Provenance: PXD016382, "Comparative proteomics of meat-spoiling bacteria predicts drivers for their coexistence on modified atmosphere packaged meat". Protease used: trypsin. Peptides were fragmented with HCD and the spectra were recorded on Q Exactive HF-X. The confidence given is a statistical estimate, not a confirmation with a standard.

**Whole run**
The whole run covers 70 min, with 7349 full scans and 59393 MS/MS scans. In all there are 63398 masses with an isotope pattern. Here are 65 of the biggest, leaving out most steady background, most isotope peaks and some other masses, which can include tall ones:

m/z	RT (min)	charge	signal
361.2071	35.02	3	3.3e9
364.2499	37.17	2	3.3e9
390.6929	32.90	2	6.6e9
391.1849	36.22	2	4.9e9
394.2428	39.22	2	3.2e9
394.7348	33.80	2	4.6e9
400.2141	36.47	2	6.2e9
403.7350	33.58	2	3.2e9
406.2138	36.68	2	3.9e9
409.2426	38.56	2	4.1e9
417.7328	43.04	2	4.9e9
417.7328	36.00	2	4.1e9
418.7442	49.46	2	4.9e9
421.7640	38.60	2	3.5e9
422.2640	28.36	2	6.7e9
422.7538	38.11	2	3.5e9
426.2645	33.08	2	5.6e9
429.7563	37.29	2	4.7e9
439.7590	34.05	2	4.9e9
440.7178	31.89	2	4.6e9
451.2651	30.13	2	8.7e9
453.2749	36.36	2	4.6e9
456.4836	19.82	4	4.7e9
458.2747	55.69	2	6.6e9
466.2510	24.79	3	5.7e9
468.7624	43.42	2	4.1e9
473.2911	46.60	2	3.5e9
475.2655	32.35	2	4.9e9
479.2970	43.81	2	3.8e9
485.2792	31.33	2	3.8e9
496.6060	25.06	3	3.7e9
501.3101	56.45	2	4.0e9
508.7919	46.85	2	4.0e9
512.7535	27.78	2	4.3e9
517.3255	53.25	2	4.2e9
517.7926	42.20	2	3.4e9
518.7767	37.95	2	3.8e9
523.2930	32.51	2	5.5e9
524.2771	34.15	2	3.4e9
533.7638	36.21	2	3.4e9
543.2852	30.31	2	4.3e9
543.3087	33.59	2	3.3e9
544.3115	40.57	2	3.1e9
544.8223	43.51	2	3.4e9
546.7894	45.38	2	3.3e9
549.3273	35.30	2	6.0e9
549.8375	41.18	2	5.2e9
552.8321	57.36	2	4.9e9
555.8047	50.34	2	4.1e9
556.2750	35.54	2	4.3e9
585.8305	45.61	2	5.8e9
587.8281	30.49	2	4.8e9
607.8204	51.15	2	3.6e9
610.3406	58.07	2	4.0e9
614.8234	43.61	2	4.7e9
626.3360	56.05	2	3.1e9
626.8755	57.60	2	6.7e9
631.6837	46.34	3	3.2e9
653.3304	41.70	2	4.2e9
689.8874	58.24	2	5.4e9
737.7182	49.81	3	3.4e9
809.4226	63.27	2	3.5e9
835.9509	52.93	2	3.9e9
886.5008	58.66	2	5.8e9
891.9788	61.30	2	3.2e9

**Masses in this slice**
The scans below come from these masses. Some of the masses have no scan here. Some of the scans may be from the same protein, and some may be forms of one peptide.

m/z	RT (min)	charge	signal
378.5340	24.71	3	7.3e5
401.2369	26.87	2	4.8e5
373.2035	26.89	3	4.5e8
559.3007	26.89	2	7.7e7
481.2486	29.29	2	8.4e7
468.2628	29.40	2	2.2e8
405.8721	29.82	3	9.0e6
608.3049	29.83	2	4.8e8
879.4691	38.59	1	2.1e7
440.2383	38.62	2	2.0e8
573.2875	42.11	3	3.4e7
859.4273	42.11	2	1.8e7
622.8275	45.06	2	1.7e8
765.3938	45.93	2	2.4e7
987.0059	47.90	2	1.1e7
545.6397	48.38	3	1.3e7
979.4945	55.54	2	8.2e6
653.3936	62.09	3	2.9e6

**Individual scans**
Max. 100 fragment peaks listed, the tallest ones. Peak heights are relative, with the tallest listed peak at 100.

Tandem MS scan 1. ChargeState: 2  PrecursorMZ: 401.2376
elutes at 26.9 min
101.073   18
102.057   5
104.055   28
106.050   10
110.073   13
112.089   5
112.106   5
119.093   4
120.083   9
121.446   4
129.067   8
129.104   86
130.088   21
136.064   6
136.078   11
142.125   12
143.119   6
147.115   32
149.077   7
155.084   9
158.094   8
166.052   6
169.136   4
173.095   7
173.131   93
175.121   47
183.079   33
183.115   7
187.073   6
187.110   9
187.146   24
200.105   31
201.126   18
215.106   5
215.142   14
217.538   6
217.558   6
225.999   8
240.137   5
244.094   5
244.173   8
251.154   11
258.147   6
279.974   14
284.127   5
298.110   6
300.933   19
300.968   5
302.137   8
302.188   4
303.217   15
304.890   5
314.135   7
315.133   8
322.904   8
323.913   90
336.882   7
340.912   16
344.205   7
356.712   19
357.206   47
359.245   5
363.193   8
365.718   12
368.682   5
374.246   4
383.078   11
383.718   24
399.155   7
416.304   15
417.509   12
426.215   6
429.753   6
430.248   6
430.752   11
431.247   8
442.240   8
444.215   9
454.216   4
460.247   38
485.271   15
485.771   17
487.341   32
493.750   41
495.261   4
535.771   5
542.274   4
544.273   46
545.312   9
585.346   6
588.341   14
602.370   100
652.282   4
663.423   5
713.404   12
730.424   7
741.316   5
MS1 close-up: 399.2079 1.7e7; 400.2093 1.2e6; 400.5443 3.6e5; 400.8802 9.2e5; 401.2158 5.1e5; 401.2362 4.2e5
Labelled peaks:
175.121: y(1)
303.217: y(2)
416.304: y(3)
487.341: y(4)
244.173: y(4)++
602.370: y(5)
730.424: y(6)
365.718: y(6)++
200.105: b(2)
315.133: b(3)
158.094: y(1)-NH3
585.346: y(5)-NH3
713.404: y(6)-NH3
356.712: y(6)-H2O++
357.206: y(6)-NH3++
183.079: b(2)-NH3
298.110: b(3)-NH3
101.073: immonium Q
112.089: immonium R-NH3
Candidate sequences: {"AQDALKR": "99%"}
Protein: Ribosome-recycling factor (frr, A0A9Q3XV04)

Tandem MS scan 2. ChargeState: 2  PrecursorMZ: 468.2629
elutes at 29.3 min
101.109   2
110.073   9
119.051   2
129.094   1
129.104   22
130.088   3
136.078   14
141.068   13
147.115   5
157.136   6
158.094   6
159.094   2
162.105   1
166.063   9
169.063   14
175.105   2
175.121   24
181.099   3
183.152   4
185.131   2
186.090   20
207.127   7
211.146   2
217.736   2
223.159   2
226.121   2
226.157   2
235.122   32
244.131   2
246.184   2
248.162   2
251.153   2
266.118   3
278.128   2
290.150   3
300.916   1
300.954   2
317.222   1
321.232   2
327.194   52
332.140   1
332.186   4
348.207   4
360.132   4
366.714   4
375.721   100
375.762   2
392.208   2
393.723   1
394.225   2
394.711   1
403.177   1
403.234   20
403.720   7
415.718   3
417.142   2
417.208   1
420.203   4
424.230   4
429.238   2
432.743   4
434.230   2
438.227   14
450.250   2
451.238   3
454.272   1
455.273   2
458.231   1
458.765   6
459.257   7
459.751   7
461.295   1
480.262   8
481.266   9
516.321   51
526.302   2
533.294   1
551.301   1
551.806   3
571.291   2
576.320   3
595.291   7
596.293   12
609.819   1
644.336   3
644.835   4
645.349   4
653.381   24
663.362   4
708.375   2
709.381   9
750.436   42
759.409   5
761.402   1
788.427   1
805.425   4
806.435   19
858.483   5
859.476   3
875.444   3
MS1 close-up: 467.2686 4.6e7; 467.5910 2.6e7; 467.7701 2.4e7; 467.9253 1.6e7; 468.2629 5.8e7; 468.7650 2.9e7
Labelled peaks:
175.121: y(1)
290.150: y(2)
403.234: y(3)
516.321: y(4)
653.381: y(5)
327.194: y(5)++
750.436: y(6)
375.721: y(6)++
432.743: y(7)++
186.090: b(2)
420.203: b(4)
533.294: b(5)
761.402: b(7)
366.714: y(6)-H2O++
424.230: y(7)-NH3++
169.063: b(2)-NH3
266.118: b(3)-NH3
403.177: b(4)-NH3
158.094: a(2)
392.208: a(4)
459.257: precursor-H2O++
459.751: precursor-NH3++
207.127: int(PH-CO)
223.159: int(HI-CO)
235.122: int(PH)
251.153: int(HI)
348.207: int(PHI)
461.295: int(PHIL)
576.320: int(PHILD)
110.073: immonium H
Candidate sequences: {"ANPHILDR": "99%"}
Protein: Ribosome-recycling factor (frr, A0A9Q3XV04)

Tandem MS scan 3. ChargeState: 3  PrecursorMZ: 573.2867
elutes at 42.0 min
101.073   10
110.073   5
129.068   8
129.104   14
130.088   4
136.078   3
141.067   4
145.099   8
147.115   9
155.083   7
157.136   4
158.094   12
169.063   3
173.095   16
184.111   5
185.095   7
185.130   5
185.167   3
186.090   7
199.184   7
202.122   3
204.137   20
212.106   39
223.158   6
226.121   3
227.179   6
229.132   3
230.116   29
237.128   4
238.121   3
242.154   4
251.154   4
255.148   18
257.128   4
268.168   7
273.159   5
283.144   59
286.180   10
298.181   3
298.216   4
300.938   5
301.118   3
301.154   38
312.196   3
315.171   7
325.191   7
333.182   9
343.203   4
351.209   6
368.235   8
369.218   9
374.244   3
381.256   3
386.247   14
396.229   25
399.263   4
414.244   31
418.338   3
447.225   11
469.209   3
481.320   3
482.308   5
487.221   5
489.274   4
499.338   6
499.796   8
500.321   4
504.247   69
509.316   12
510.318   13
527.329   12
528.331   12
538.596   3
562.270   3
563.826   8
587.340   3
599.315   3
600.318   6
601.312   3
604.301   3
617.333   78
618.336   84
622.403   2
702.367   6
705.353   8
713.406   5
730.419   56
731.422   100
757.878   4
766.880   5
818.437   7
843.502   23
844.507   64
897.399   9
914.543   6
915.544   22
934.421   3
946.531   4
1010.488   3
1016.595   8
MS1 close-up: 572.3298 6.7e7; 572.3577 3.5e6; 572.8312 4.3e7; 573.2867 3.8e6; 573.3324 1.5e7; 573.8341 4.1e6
Labelled peaks:
147.115: y(1)
374.244: y(3)
489.274: y(4)
604.301: y(5)
705.353: y(6)
818.437: y(7)
946.531: y(8)
587.340: y(10)++
702.367: y(12)++
766.880: y(13)++
186.090: b(2)
129.104: y(1)-H2O
130.088: y(1)-NH3
757.878: y(13)-H2O++
169.063: b(2)-NH3
158.094: a(2)
101.073: immonium Q
Candidate sequences: {"NAEDDVQKLTDDNIK": "90%"}
Protein: Ribosome-recycling factor (frr, A0A9Q3XV04)

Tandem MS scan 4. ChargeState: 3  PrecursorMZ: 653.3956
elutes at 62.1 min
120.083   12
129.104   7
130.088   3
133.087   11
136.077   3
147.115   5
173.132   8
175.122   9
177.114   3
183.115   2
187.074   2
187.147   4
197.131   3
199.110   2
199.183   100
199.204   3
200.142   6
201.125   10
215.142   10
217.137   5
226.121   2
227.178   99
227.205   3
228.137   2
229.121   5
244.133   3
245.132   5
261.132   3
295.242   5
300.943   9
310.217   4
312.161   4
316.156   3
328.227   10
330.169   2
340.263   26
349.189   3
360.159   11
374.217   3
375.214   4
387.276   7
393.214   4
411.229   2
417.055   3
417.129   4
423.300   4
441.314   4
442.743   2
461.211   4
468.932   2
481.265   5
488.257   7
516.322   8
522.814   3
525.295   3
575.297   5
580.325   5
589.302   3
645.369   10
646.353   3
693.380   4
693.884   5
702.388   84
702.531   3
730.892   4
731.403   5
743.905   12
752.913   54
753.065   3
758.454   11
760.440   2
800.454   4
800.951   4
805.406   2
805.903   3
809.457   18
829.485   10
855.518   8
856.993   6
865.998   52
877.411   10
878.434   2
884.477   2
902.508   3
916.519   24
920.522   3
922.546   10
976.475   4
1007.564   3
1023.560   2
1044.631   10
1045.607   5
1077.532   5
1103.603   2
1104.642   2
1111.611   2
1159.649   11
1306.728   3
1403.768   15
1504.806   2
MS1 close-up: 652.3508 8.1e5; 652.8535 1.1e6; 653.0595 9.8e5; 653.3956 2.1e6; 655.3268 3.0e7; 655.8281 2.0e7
Labelled peaks:
175.122: y(1)
387.276: y(3)
516.322: y(4)
645.369: y(5)
758.454: y(6)
829.485: y(7)
916.519: y(8)
522.814: y(9)++
1159.649: y(10)
580.325: y(10)++
1306.728: y(11)
1403.768: y(12)
702.388: y(12)++
1504.806: y(13)
752.913: y(13)++
809.457: y(14)++
865.998: y(15)++
922.546: y(16)++
227.178: b(2)
340.263: b(3)
693.380: y(12)-H2O++
693.884: y(12)-NH3++
743.905: y(13)-H2O++
800.454: y(14)-H2O++
800.951: y(14)-NH3++
856.993: y(15)-H2O++
199.183: a(2)
187.147: int(IT-CO)
197.131: int(IT-H2O)
199.110: int(TP)
215.142: int(IT)
217.137: int(PF-CO)
244.133: int(DK)
245.132: int(PF)
310.217: int(LIT-H2O)
328.227: int(LIT)
360.159: int(PFD)
441.314: int(LLIT)
461.211: int(TPFD)
488.257: int(PFDK)
120.083: immonium F
Candidate sequences: {"ILLITPFDKSALEEIVR selected as M+1": "99%"}
Protein: Ribosome-recycling factor (frr, A0A9Q3XV04)

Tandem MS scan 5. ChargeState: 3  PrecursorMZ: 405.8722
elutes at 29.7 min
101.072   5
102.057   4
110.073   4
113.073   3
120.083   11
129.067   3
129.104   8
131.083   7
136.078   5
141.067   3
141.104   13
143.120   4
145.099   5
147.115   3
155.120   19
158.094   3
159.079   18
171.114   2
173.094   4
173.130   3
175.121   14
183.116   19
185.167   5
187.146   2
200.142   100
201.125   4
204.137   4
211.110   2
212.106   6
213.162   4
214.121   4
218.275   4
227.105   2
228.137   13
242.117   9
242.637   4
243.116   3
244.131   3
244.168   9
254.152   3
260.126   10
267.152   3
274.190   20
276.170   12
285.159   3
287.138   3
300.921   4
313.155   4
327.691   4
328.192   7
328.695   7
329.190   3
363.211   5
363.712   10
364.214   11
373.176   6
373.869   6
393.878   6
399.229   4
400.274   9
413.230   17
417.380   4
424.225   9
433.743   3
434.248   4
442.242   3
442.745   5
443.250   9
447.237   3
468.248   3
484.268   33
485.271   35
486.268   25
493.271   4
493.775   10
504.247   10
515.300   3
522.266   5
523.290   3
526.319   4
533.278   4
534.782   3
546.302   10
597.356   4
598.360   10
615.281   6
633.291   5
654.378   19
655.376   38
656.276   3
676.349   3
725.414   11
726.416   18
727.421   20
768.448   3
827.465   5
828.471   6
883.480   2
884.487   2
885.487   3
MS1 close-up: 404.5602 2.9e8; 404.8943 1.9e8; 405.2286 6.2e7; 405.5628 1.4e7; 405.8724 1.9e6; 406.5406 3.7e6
Labelled peaks:
175.121: y(1)
274.190: y(2)
504.247: y(4)
633.291: y(5)
244.131: b(2)
373.176: b(3)
158.094: y(1)-NH3
615.281: y(5)-H2O
227.105: b(2)-NH3
468.248: b(4)-H2O
102.057: immonium E
Candidate sequences: {"DKELPEDDVR": "90%"}
Protein: Ribosome-recycling factor (frr, A0A9Q3XV04)

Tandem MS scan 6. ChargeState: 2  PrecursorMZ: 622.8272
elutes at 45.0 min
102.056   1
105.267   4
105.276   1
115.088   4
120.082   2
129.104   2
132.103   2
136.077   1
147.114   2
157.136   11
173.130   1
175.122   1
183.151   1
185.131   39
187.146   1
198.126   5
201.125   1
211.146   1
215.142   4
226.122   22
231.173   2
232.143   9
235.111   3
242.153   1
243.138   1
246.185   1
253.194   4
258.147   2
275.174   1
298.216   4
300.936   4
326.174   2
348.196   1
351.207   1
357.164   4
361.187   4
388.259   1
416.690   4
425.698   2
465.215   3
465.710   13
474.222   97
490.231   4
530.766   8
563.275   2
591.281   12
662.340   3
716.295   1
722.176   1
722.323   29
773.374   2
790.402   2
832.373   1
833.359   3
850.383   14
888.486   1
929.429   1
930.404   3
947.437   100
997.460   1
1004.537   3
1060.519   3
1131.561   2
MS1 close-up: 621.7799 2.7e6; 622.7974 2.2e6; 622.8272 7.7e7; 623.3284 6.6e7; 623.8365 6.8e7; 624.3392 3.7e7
Labelled peaks:
175.122: y(1)
232.143: y(2)
361.187: y(3)
490.231: y(4)
591.281: y(5)
722.323: y(6)
850.383: y(7)
425.698: y(7)++
947.437: y(8)
474.222: y(8)++
1060.519: y(9)
530.766: y(9)++
1131.561: y(10)
185.131: b(2)
298.216: b(3)
832.373: y(7)-H2O
833.359: y(7)-NH3
416.690: y(7)-H2O++
929.429: y(8)-H2O
930.404: y(8)-NH3
465.215: y(8)-H2O++
465.710: y(8)-NH3++
157.136: a(2)
183.151: int(IP-CO)
198.126: int(PQ-CO)
211.146: int(IP)
226.122: int(PQ)
357.164: int(PQM)
102.056: immonium E
Candidate sequences: {"LAIPQMTEEGR": "99%"}
Protein: Ribosome-recycling factor (frr, A0A9Q3XV04)

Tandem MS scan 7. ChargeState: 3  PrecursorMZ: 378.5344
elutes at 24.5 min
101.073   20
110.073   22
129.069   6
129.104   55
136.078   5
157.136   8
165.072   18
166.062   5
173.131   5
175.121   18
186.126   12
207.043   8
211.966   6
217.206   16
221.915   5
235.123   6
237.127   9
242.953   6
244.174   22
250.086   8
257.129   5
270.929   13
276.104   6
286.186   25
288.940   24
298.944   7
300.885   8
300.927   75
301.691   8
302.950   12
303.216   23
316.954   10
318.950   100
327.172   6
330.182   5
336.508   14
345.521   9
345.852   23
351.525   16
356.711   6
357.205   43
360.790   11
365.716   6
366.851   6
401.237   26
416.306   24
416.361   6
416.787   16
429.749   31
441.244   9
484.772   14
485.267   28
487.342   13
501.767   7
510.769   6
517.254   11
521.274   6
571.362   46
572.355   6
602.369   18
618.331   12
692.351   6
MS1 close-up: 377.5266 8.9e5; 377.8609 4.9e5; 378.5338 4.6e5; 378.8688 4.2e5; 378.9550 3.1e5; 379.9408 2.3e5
Relative to scan 1, the neutral mass is about 332.12 Da heavier. Recurring here: scan 1's y(1), y(2), y(3), y(4), y(4)++, y(5) and y(6)++.
Labelled peaks:
175.121: y(1)
303.216: y(2)
416.306: y(3)
487.342: y(4)
244.174: y(4)++
602.369: y(5)
301.691: y(5)++
365.716: y(6)++
401.237: y(7)++
429.749: y(8)++
276.104: b(2)
356.711: y(6)-H2O++
357.205: y(6)-NH3++
484.772: y(9)-H2O++
485.267: y(9)-NH3++
257.129: int(QGA)
101.073: immonium Q
Candidate sequences: {"M[+15.9949]QGAQDALKR": "99%"}
Protein: Ribosome-recycling factor (frr, A0A9Q3XV04)

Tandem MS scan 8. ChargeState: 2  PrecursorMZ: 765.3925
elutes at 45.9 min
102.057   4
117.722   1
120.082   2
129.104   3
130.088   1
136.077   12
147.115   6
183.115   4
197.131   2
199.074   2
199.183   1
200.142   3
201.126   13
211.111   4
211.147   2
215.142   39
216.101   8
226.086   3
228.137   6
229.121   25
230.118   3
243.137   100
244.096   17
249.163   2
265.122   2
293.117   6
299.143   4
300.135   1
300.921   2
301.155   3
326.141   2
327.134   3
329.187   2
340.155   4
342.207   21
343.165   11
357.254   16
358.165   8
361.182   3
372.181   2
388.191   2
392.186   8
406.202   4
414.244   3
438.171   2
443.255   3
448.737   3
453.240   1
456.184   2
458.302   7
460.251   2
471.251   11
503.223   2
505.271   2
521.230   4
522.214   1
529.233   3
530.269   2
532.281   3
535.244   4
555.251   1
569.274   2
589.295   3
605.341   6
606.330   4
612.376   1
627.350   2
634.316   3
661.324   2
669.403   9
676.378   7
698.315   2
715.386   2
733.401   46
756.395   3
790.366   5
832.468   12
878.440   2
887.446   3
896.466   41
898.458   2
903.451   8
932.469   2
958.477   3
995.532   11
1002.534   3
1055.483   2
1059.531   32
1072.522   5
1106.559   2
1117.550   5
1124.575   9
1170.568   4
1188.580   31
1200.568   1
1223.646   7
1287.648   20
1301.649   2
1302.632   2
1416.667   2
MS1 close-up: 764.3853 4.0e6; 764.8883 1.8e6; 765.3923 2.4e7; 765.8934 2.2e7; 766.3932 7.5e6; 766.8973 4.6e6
Labelled peaks:
147.115: y(1)
357.254: y(3)
458.302: y(4)
605.341: y(5)
676.378: y(6)
733.401: y(7)
896.466: y(8)
448.737: y(8)++
1059.531: y(9)
530.269: y(9)++
1188.580: y(10)
1287.648: y(11)
243.137: b(2)
342.207: b(3)
471.251: b(4)
634.316: b(5)
129.104: y(1)-H2O
130.088: y(1)-NH3
612.376: y(6)-CH4SO
669.403: y(7)-CH4SO
715.386: y(7)-H2O
832.468: y(8)-CH4SO
995.532: y(9)-CH4SO
1124.575: y(10)-CH4SO
1170.568: y(10)-H2O
1223.646: y(11)-CH4SO
453.240: b(4)-H2O
215.142: a(2)
443.255: a(4)
201.126: int(EV-CO)
211.111: int(EV-H2O)
211.147: int(PL)
229.121: int(EV)
265.122: int(EY-CO)
293.117: int(EY)
340.155: int(EVE-H2O)
358.165: int(EVE)
392.186: int(VEY)
438.171: int(EYY-H2O)
456.184: int(EYY)
521.230: int(EVEY)
555.251: int(VEYY)
102.057: immonium E
136.077: immonium Y
Candidate sequences: {"IEVEYYGAM[+15.9949]TPLK": "99%"}
Protein: Ribosome-recycling factor (frr, A0A9Q3XV04)
Probable second peptide in the scan: NEVADVIEEGDNVK (2+), giving b(2) 244.096, b(3) 343.165, b(5) 529.233, y(5) 532.281, y(6) 661.324, y(7) 790.366, y(8) 903.451, y(10) 1117.550

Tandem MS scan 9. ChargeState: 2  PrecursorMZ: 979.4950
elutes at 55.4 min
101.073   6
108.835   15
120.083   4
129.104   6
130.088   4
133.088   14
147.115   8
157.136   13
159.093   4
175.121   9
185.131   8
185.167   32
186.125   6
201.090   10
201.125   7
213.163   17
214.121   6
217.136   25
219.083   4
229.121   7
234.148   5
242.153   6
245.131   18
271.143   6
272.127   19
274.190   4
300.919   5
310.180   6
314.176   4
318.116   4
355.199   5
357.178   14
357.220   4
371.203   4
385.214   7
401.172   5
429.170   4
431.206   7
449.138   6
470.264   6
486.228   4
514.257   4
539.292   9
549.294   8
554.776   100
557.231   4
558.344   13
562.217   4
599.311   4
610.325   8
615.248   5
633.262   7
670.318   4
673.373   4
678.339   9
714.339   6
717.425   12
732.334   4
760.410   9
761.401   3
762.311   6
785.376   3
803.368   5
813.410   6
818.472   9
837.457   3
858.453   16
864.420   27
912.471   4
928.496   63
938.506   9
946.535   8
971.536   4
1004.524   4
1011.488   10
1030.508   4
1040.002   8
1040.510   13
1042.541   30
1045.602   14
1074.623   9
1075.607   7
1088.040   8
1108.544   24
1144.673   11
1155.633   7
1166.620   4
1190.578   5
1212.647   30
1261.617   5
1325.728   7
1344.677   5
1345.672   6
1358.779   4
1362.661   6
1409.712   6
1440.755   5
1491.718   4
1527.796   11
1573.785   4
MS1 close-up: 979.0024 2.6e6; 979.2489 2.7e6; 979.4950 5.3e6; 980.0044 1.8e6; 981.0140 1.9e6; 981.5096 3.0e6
Labelled peaks:
175.121: y(1)
274.190: y(2)
558.344: y(5)
673.373: y(6)
760.410: y(7)
928.496: y(9)
1042.541: y(10)
1155.633: y(11)
1212.647: y(12)
1325.728: y(13)
1440.755: y(14)
1527.796: y(15)
185.131: b(2)
431.206: b(4)
633.262: b(6)
803.368: b(8)
1030.508: b(10)
615.248: b(6)-H2O
157.136: a(2)
449.138: int(N[+0.9840]MSD)
Candidate sequences: {"AIN[+0.9840]MSDLGLNPASDGNIVR": "98%"}
Protein: Ribosome-recycling factor (frr, A0A9Q3XV04)

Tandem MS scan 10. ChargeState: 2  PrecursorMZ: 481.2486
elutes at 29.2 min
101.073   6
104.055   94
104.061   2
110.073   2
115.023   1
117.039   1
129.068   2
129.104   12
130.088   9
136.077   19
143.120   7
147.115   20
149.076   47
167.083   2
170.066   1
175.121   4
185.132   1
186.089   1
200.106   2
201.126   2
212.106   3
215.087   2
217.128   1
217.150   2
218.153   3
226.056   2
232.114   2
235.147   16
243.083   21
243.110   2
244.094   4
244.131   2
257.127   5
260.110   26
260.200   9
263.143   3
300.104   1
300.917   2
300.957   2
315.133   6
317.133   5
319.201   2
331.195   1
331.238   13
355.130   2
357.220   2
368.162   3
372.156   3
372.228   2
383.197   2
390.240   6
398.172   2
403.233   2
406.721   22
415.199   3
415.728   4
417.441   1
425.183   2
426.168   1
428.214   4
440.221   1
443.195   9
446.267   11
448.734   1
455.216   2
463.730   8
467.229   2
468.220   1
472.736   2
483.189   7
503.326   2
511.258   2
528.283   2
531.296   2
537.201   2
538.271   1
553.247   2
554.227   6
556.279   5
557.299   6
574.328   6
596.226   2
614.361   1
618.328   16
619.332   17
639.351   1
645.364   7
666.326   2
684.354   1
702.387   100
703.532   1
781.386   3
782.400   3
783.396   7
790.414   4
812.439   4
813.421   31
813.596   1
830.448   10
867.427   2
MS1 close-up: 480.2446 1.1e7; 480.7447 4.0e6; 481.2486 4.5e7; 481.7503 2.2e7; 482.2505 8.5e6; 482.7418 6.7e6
Labelled peaks:
147.115: y(1)
260.200: y(2)
331.238: y(3)
446.267: y(4)
574.328: y(5)
645.364: y(6)
702.387: y(7)
830.448: y(8)
415.728: y(8)++
260.110: b(2)
317.133: b(3)
129.104: y(1)-H2O
130.088: y(1)-NH3
557.299: y(5)-NH3
812.439: y(8)-H2O
813.421: y(8)-NH3
406.721: y(8)-H2O++
243.083: b(2)-NH3
300.104: b(3)-NH3
232.114: a(2)
472.736: precursor-NH3++
129.068: int(GA)
185.132: int(AL)
186.089: int(QG)
200.106: int(AQ)
244.094: int(QD)
257.127: int(QGA)
315.133: int(AQD)
372.156: int(GAQD)
101.073: immonium Q
104.055: immonium M
Candidate sequences: {"MQGAQDALK": "99%"}
Protein: Ribosome-recycling factor (frr, A0A9Q3XV04)

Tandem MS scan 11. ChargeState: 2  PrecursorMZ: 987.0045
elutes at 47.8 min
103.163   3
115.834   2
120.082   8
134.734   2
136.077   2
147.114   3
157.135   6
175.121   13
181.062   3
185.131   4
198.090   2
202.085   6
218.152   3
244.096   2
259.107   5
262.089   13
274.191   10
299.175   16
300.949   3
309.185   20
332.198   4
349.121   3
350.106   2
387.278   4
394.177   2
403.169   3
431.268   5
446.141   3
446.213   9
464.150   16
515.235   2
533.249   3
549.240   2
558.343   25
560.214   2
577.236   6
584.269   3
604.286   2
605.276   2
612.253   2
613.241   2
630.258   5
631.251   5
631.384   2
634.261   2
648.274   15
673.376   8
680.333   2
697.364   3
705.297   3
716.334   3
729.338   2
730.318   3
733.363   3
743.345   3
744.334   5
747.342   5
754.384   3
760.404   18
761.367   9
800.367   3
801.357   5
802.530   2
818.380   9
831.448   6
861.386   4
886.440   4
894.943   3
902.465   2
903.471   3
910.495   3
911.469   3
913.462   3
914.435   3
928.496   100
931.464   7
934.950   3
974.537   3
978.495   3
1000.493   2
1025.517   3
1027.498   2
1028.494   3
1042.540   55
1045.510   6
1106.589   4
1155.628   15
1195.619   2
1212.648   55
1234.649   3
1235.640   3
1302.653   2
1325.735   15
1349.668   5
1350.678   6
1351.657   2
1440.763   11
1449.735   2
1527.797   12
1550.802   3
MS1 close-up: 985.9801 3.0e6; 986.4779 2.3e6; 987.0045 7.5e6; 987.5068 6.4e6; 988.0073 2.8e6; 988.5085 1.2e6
Compared with scan 9, the neutral mass is about 15.02 Da heavier. Recurring here: scan 9's y(7), y(9), y(10), y(11), y(12), y(13), y(14) and y(15). Moved by the same mass: that scan's b(6) to 648.274, b(8) to 818.380, b(10) to 1045.510.
Labelled peaks:
175.121: y(1)
274.191: y(2)
387.278: y(3)
558.343: y(5)
673.376: y(6)
760.404: y(7)
831.448: y(8)
928.496: y(9)
1042.540: y(10)
1155.628: y(11)
1212.648: y(12)
1325.735: y(13)
1440.763: y(14)
1527.797: y(15)
894.943: y(17)++
185.131: b(2)
299.175: b(3)
446.213: b(4)
533.249: b(5)
648.274: b(6)
761.367: b(7)
818.380: b(8)
931.464: b(9)
1045.510: b(10)
911.469: y(9)-NH3
1025.517: y(10)-NH3
1195.619: y(12)-NH3
515.235: b(5)-H2O
630.258: b(6)-H2O
631.251: b(6)-NH3
697.364: b(7)-CH4SO
743.345: b(7)-H2O
744.334: b(7)-NH3
754.384: b(8)-CH4SO
800.367: b(8)-H2O
801.357: b(8)-NH3
913.462: b(9)-H2O
914.435: b(9)-NH3
1027.498: b(10)-H2O
1028.494: b(10)-NH3
157.135: a(2)
733.363: a(7)
903.471: a(9)
978.495: precursor-NH3++
262.089: int(NM[+15.9949])
349.121: int(NM[+15.9949]S)
350.106: int(M[+15.9949]SD)
464.150: int(NM[+15.9949]SD)
Candidate sequences: {"AINM[+15.9949]SDLGLNPASDGNIVR": "99%"}
Protein: Ribosome-recycling factor (frr, A0A9Q3XV04)
Probable second peptide in the scan: NSGYTVDGAMSQQTVVNAK (2+), giving y(1) 147.114, b(2) 202.085, y(2) 218.152, b(3) 259.107, y(3) 332.198, y(4) 431.268, y(6) 631.384, y(9) 974.537

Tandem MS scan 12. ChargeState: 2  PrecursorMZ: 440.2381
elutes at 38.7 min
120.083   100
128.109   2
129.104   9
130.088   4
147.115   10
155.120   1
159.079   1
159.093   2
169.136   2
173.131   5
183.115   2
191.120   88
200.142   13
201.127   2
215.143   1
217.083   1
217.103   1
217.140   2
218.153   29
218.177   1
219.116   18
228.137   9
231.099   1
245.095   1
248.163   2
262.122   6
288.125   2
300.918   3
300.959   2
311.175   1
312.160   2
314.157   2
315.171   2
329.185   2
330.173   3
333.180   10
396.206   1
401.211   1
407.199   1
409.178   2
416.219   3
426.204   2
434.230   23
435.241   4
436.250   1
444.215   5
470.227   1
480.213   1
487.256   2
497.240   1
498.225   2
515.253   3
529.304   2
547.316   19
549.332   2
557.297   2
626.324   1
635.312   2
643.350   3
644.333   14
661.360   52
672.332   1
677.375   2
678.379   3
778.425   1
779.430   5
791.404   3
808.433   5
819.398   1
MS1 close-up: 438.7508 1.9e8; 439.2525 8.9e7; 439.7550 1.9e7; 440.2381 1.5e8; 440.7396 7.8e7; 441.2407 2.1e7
Labelled peaks:
147.115: y(1)
218.153: y(2)
333.180: y(3)
434.230: y(4)
547.316: y(5)
661.360: y(6)
808.433: y(7)
219.116: b(2)
129.104: y(1)-H2O
130.088: y(1)-NH3
200.142: y(2)-H2O
201.127: y(2)-NH3
315.171: y(3)-H2O
416.219: y(4)-H2O
529.304: y(5)-H2O
643.350: y(6)-H2O
644.333: y(6)-NH3
791.404: y(7)-NH3
396.206: y(7)-NH3++
191.120: a(2)
215.143: int(LT)
217.083: int(TD)
228.137: int(NL)
262.122: int(FN)
288.125: int(TDA)
311.175: int(NLT-H2O)
329.185: int(NLT)
401.211: int(LTDA)
444.215: int(NLTD)
120.083: immonium F
Candidate sequences: {"AFNLTDAK": "99%"}
Protein: Ribosome-recycling factor (frr, A0A9Q3XV04)

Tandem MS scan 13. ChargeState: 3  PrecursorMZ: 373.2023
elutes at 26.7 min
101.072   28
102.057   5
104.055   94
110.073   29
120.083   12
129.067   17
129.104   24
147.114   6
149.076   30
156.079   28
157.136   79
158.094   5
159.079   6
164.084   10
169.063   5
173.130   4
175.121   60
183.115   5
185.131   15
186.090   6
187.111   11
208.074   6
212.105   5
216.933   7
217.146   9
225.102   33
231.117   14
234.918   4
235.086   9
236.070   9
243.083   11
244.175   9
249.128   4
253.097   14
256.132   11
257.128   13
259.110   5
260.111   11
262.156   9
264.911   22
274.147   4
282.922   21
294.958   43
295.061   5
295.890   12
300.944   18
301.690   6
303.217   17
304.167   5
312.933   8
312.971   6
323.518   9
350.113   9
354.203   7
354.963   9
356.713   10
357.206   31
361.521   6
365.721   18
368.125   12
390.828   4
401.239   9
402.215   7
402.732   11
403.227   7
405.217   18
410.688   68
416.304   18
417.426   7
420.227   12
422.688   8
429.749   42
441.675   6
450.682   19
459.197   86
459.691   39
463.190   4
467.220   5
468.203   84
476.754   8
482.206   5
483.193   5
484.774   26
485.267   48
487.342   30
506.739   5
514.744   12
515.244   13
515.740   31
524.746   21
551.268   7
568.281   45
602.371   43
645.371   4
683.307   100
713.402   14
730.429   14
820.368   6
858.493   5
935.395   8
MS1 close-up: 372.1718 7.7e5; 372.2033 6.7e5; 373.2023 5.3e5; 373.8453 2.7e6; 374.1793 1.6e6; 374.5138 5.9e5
Relative to scan 7, this peptide measures about 16.00 Da lighter. Shared peaks include scan 7's y(3), y(4), y(4)++, y(5), y(5)++, y(6)++, y(7)++ and y(8)++. Moved by the same mass: scan 7's b(2) to 260.111.
Labelled peaks:
175.121: y(1)
303.217: y(2)
416.304: y(3)
487.342: y(4)
244.175: y(4)++
602.371: y(5)
301.690: y(5)++
730.429: y(6)
365.721: y(6)++
401.239: y(7)++
858.493: y(8)
429.749: y(8)++
260.111: b(2)
158.094: y(1)-NH3
713.402: y(6)-NH3
356.713: y(6)-H2O++
357.206: y(6)-NH3++
484.774: y(9)-H2O++
485.267: y(9)-NH3++
243.083: b(2)-NH3
257.128: int(QGA)
101.072: immonium Q
104.055: immonium M
Candidate sequences: {"MQGAQDALKR": "99%"}
Protein: Ribosome-recycling factor (frr, A0A9Q3XV04)

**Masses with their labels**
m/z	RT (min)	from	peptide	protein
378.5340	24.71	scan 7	M[+15.9949]QGAQDALKR	frr
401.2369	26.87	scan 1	AQDALKR	frr
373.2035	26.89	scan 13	MQGAQDALKR	frr
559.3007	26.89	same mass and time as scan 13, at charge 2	MQGAQDALKR	frr
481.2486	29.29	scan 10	MQGAQDALK	frr
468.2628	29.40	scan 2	ANPHILDR	frr
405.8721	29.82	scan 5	DKELPEDDVR	frr
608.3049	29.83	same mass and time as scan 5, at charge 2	DKELPEDDVR	frr
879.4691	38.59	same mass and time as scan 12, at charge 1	AFNLTDAK	frr
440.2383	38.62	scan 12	AFNLTDAK	frr
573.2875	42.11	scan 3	NAEDDVQKLTDDNIK	frr
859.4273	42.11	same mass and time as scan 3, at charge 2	NAEDDVQKLTDDNIK	frr
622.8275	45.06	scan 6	LAIPQMTEEGR	frr
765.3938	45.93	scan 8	IEVEYYGAM[+15.9949]TPLK	frr
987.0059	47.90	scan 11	AINM[+15.9949]SDLGLNPASDGNIVR	frr
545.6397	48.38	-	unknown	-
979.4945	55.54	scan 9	AIN[+0.9840]MSDLGLNPASDGNIVR	frr
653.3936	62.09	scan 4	ILLITPFDKSALEEIVR selected as M+1	frr

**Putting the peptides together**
- Scans 1, 2, 3, 4, 5, 6, 7, 8, 9, 10, 11, 12 and 13: 11 peptides of Ribosome-recycling factor (frr, A0A9Q3XV04). These scans cover residues 2-9, 12-21, 31-51, 63-109 and 141-165 of its 181 residues.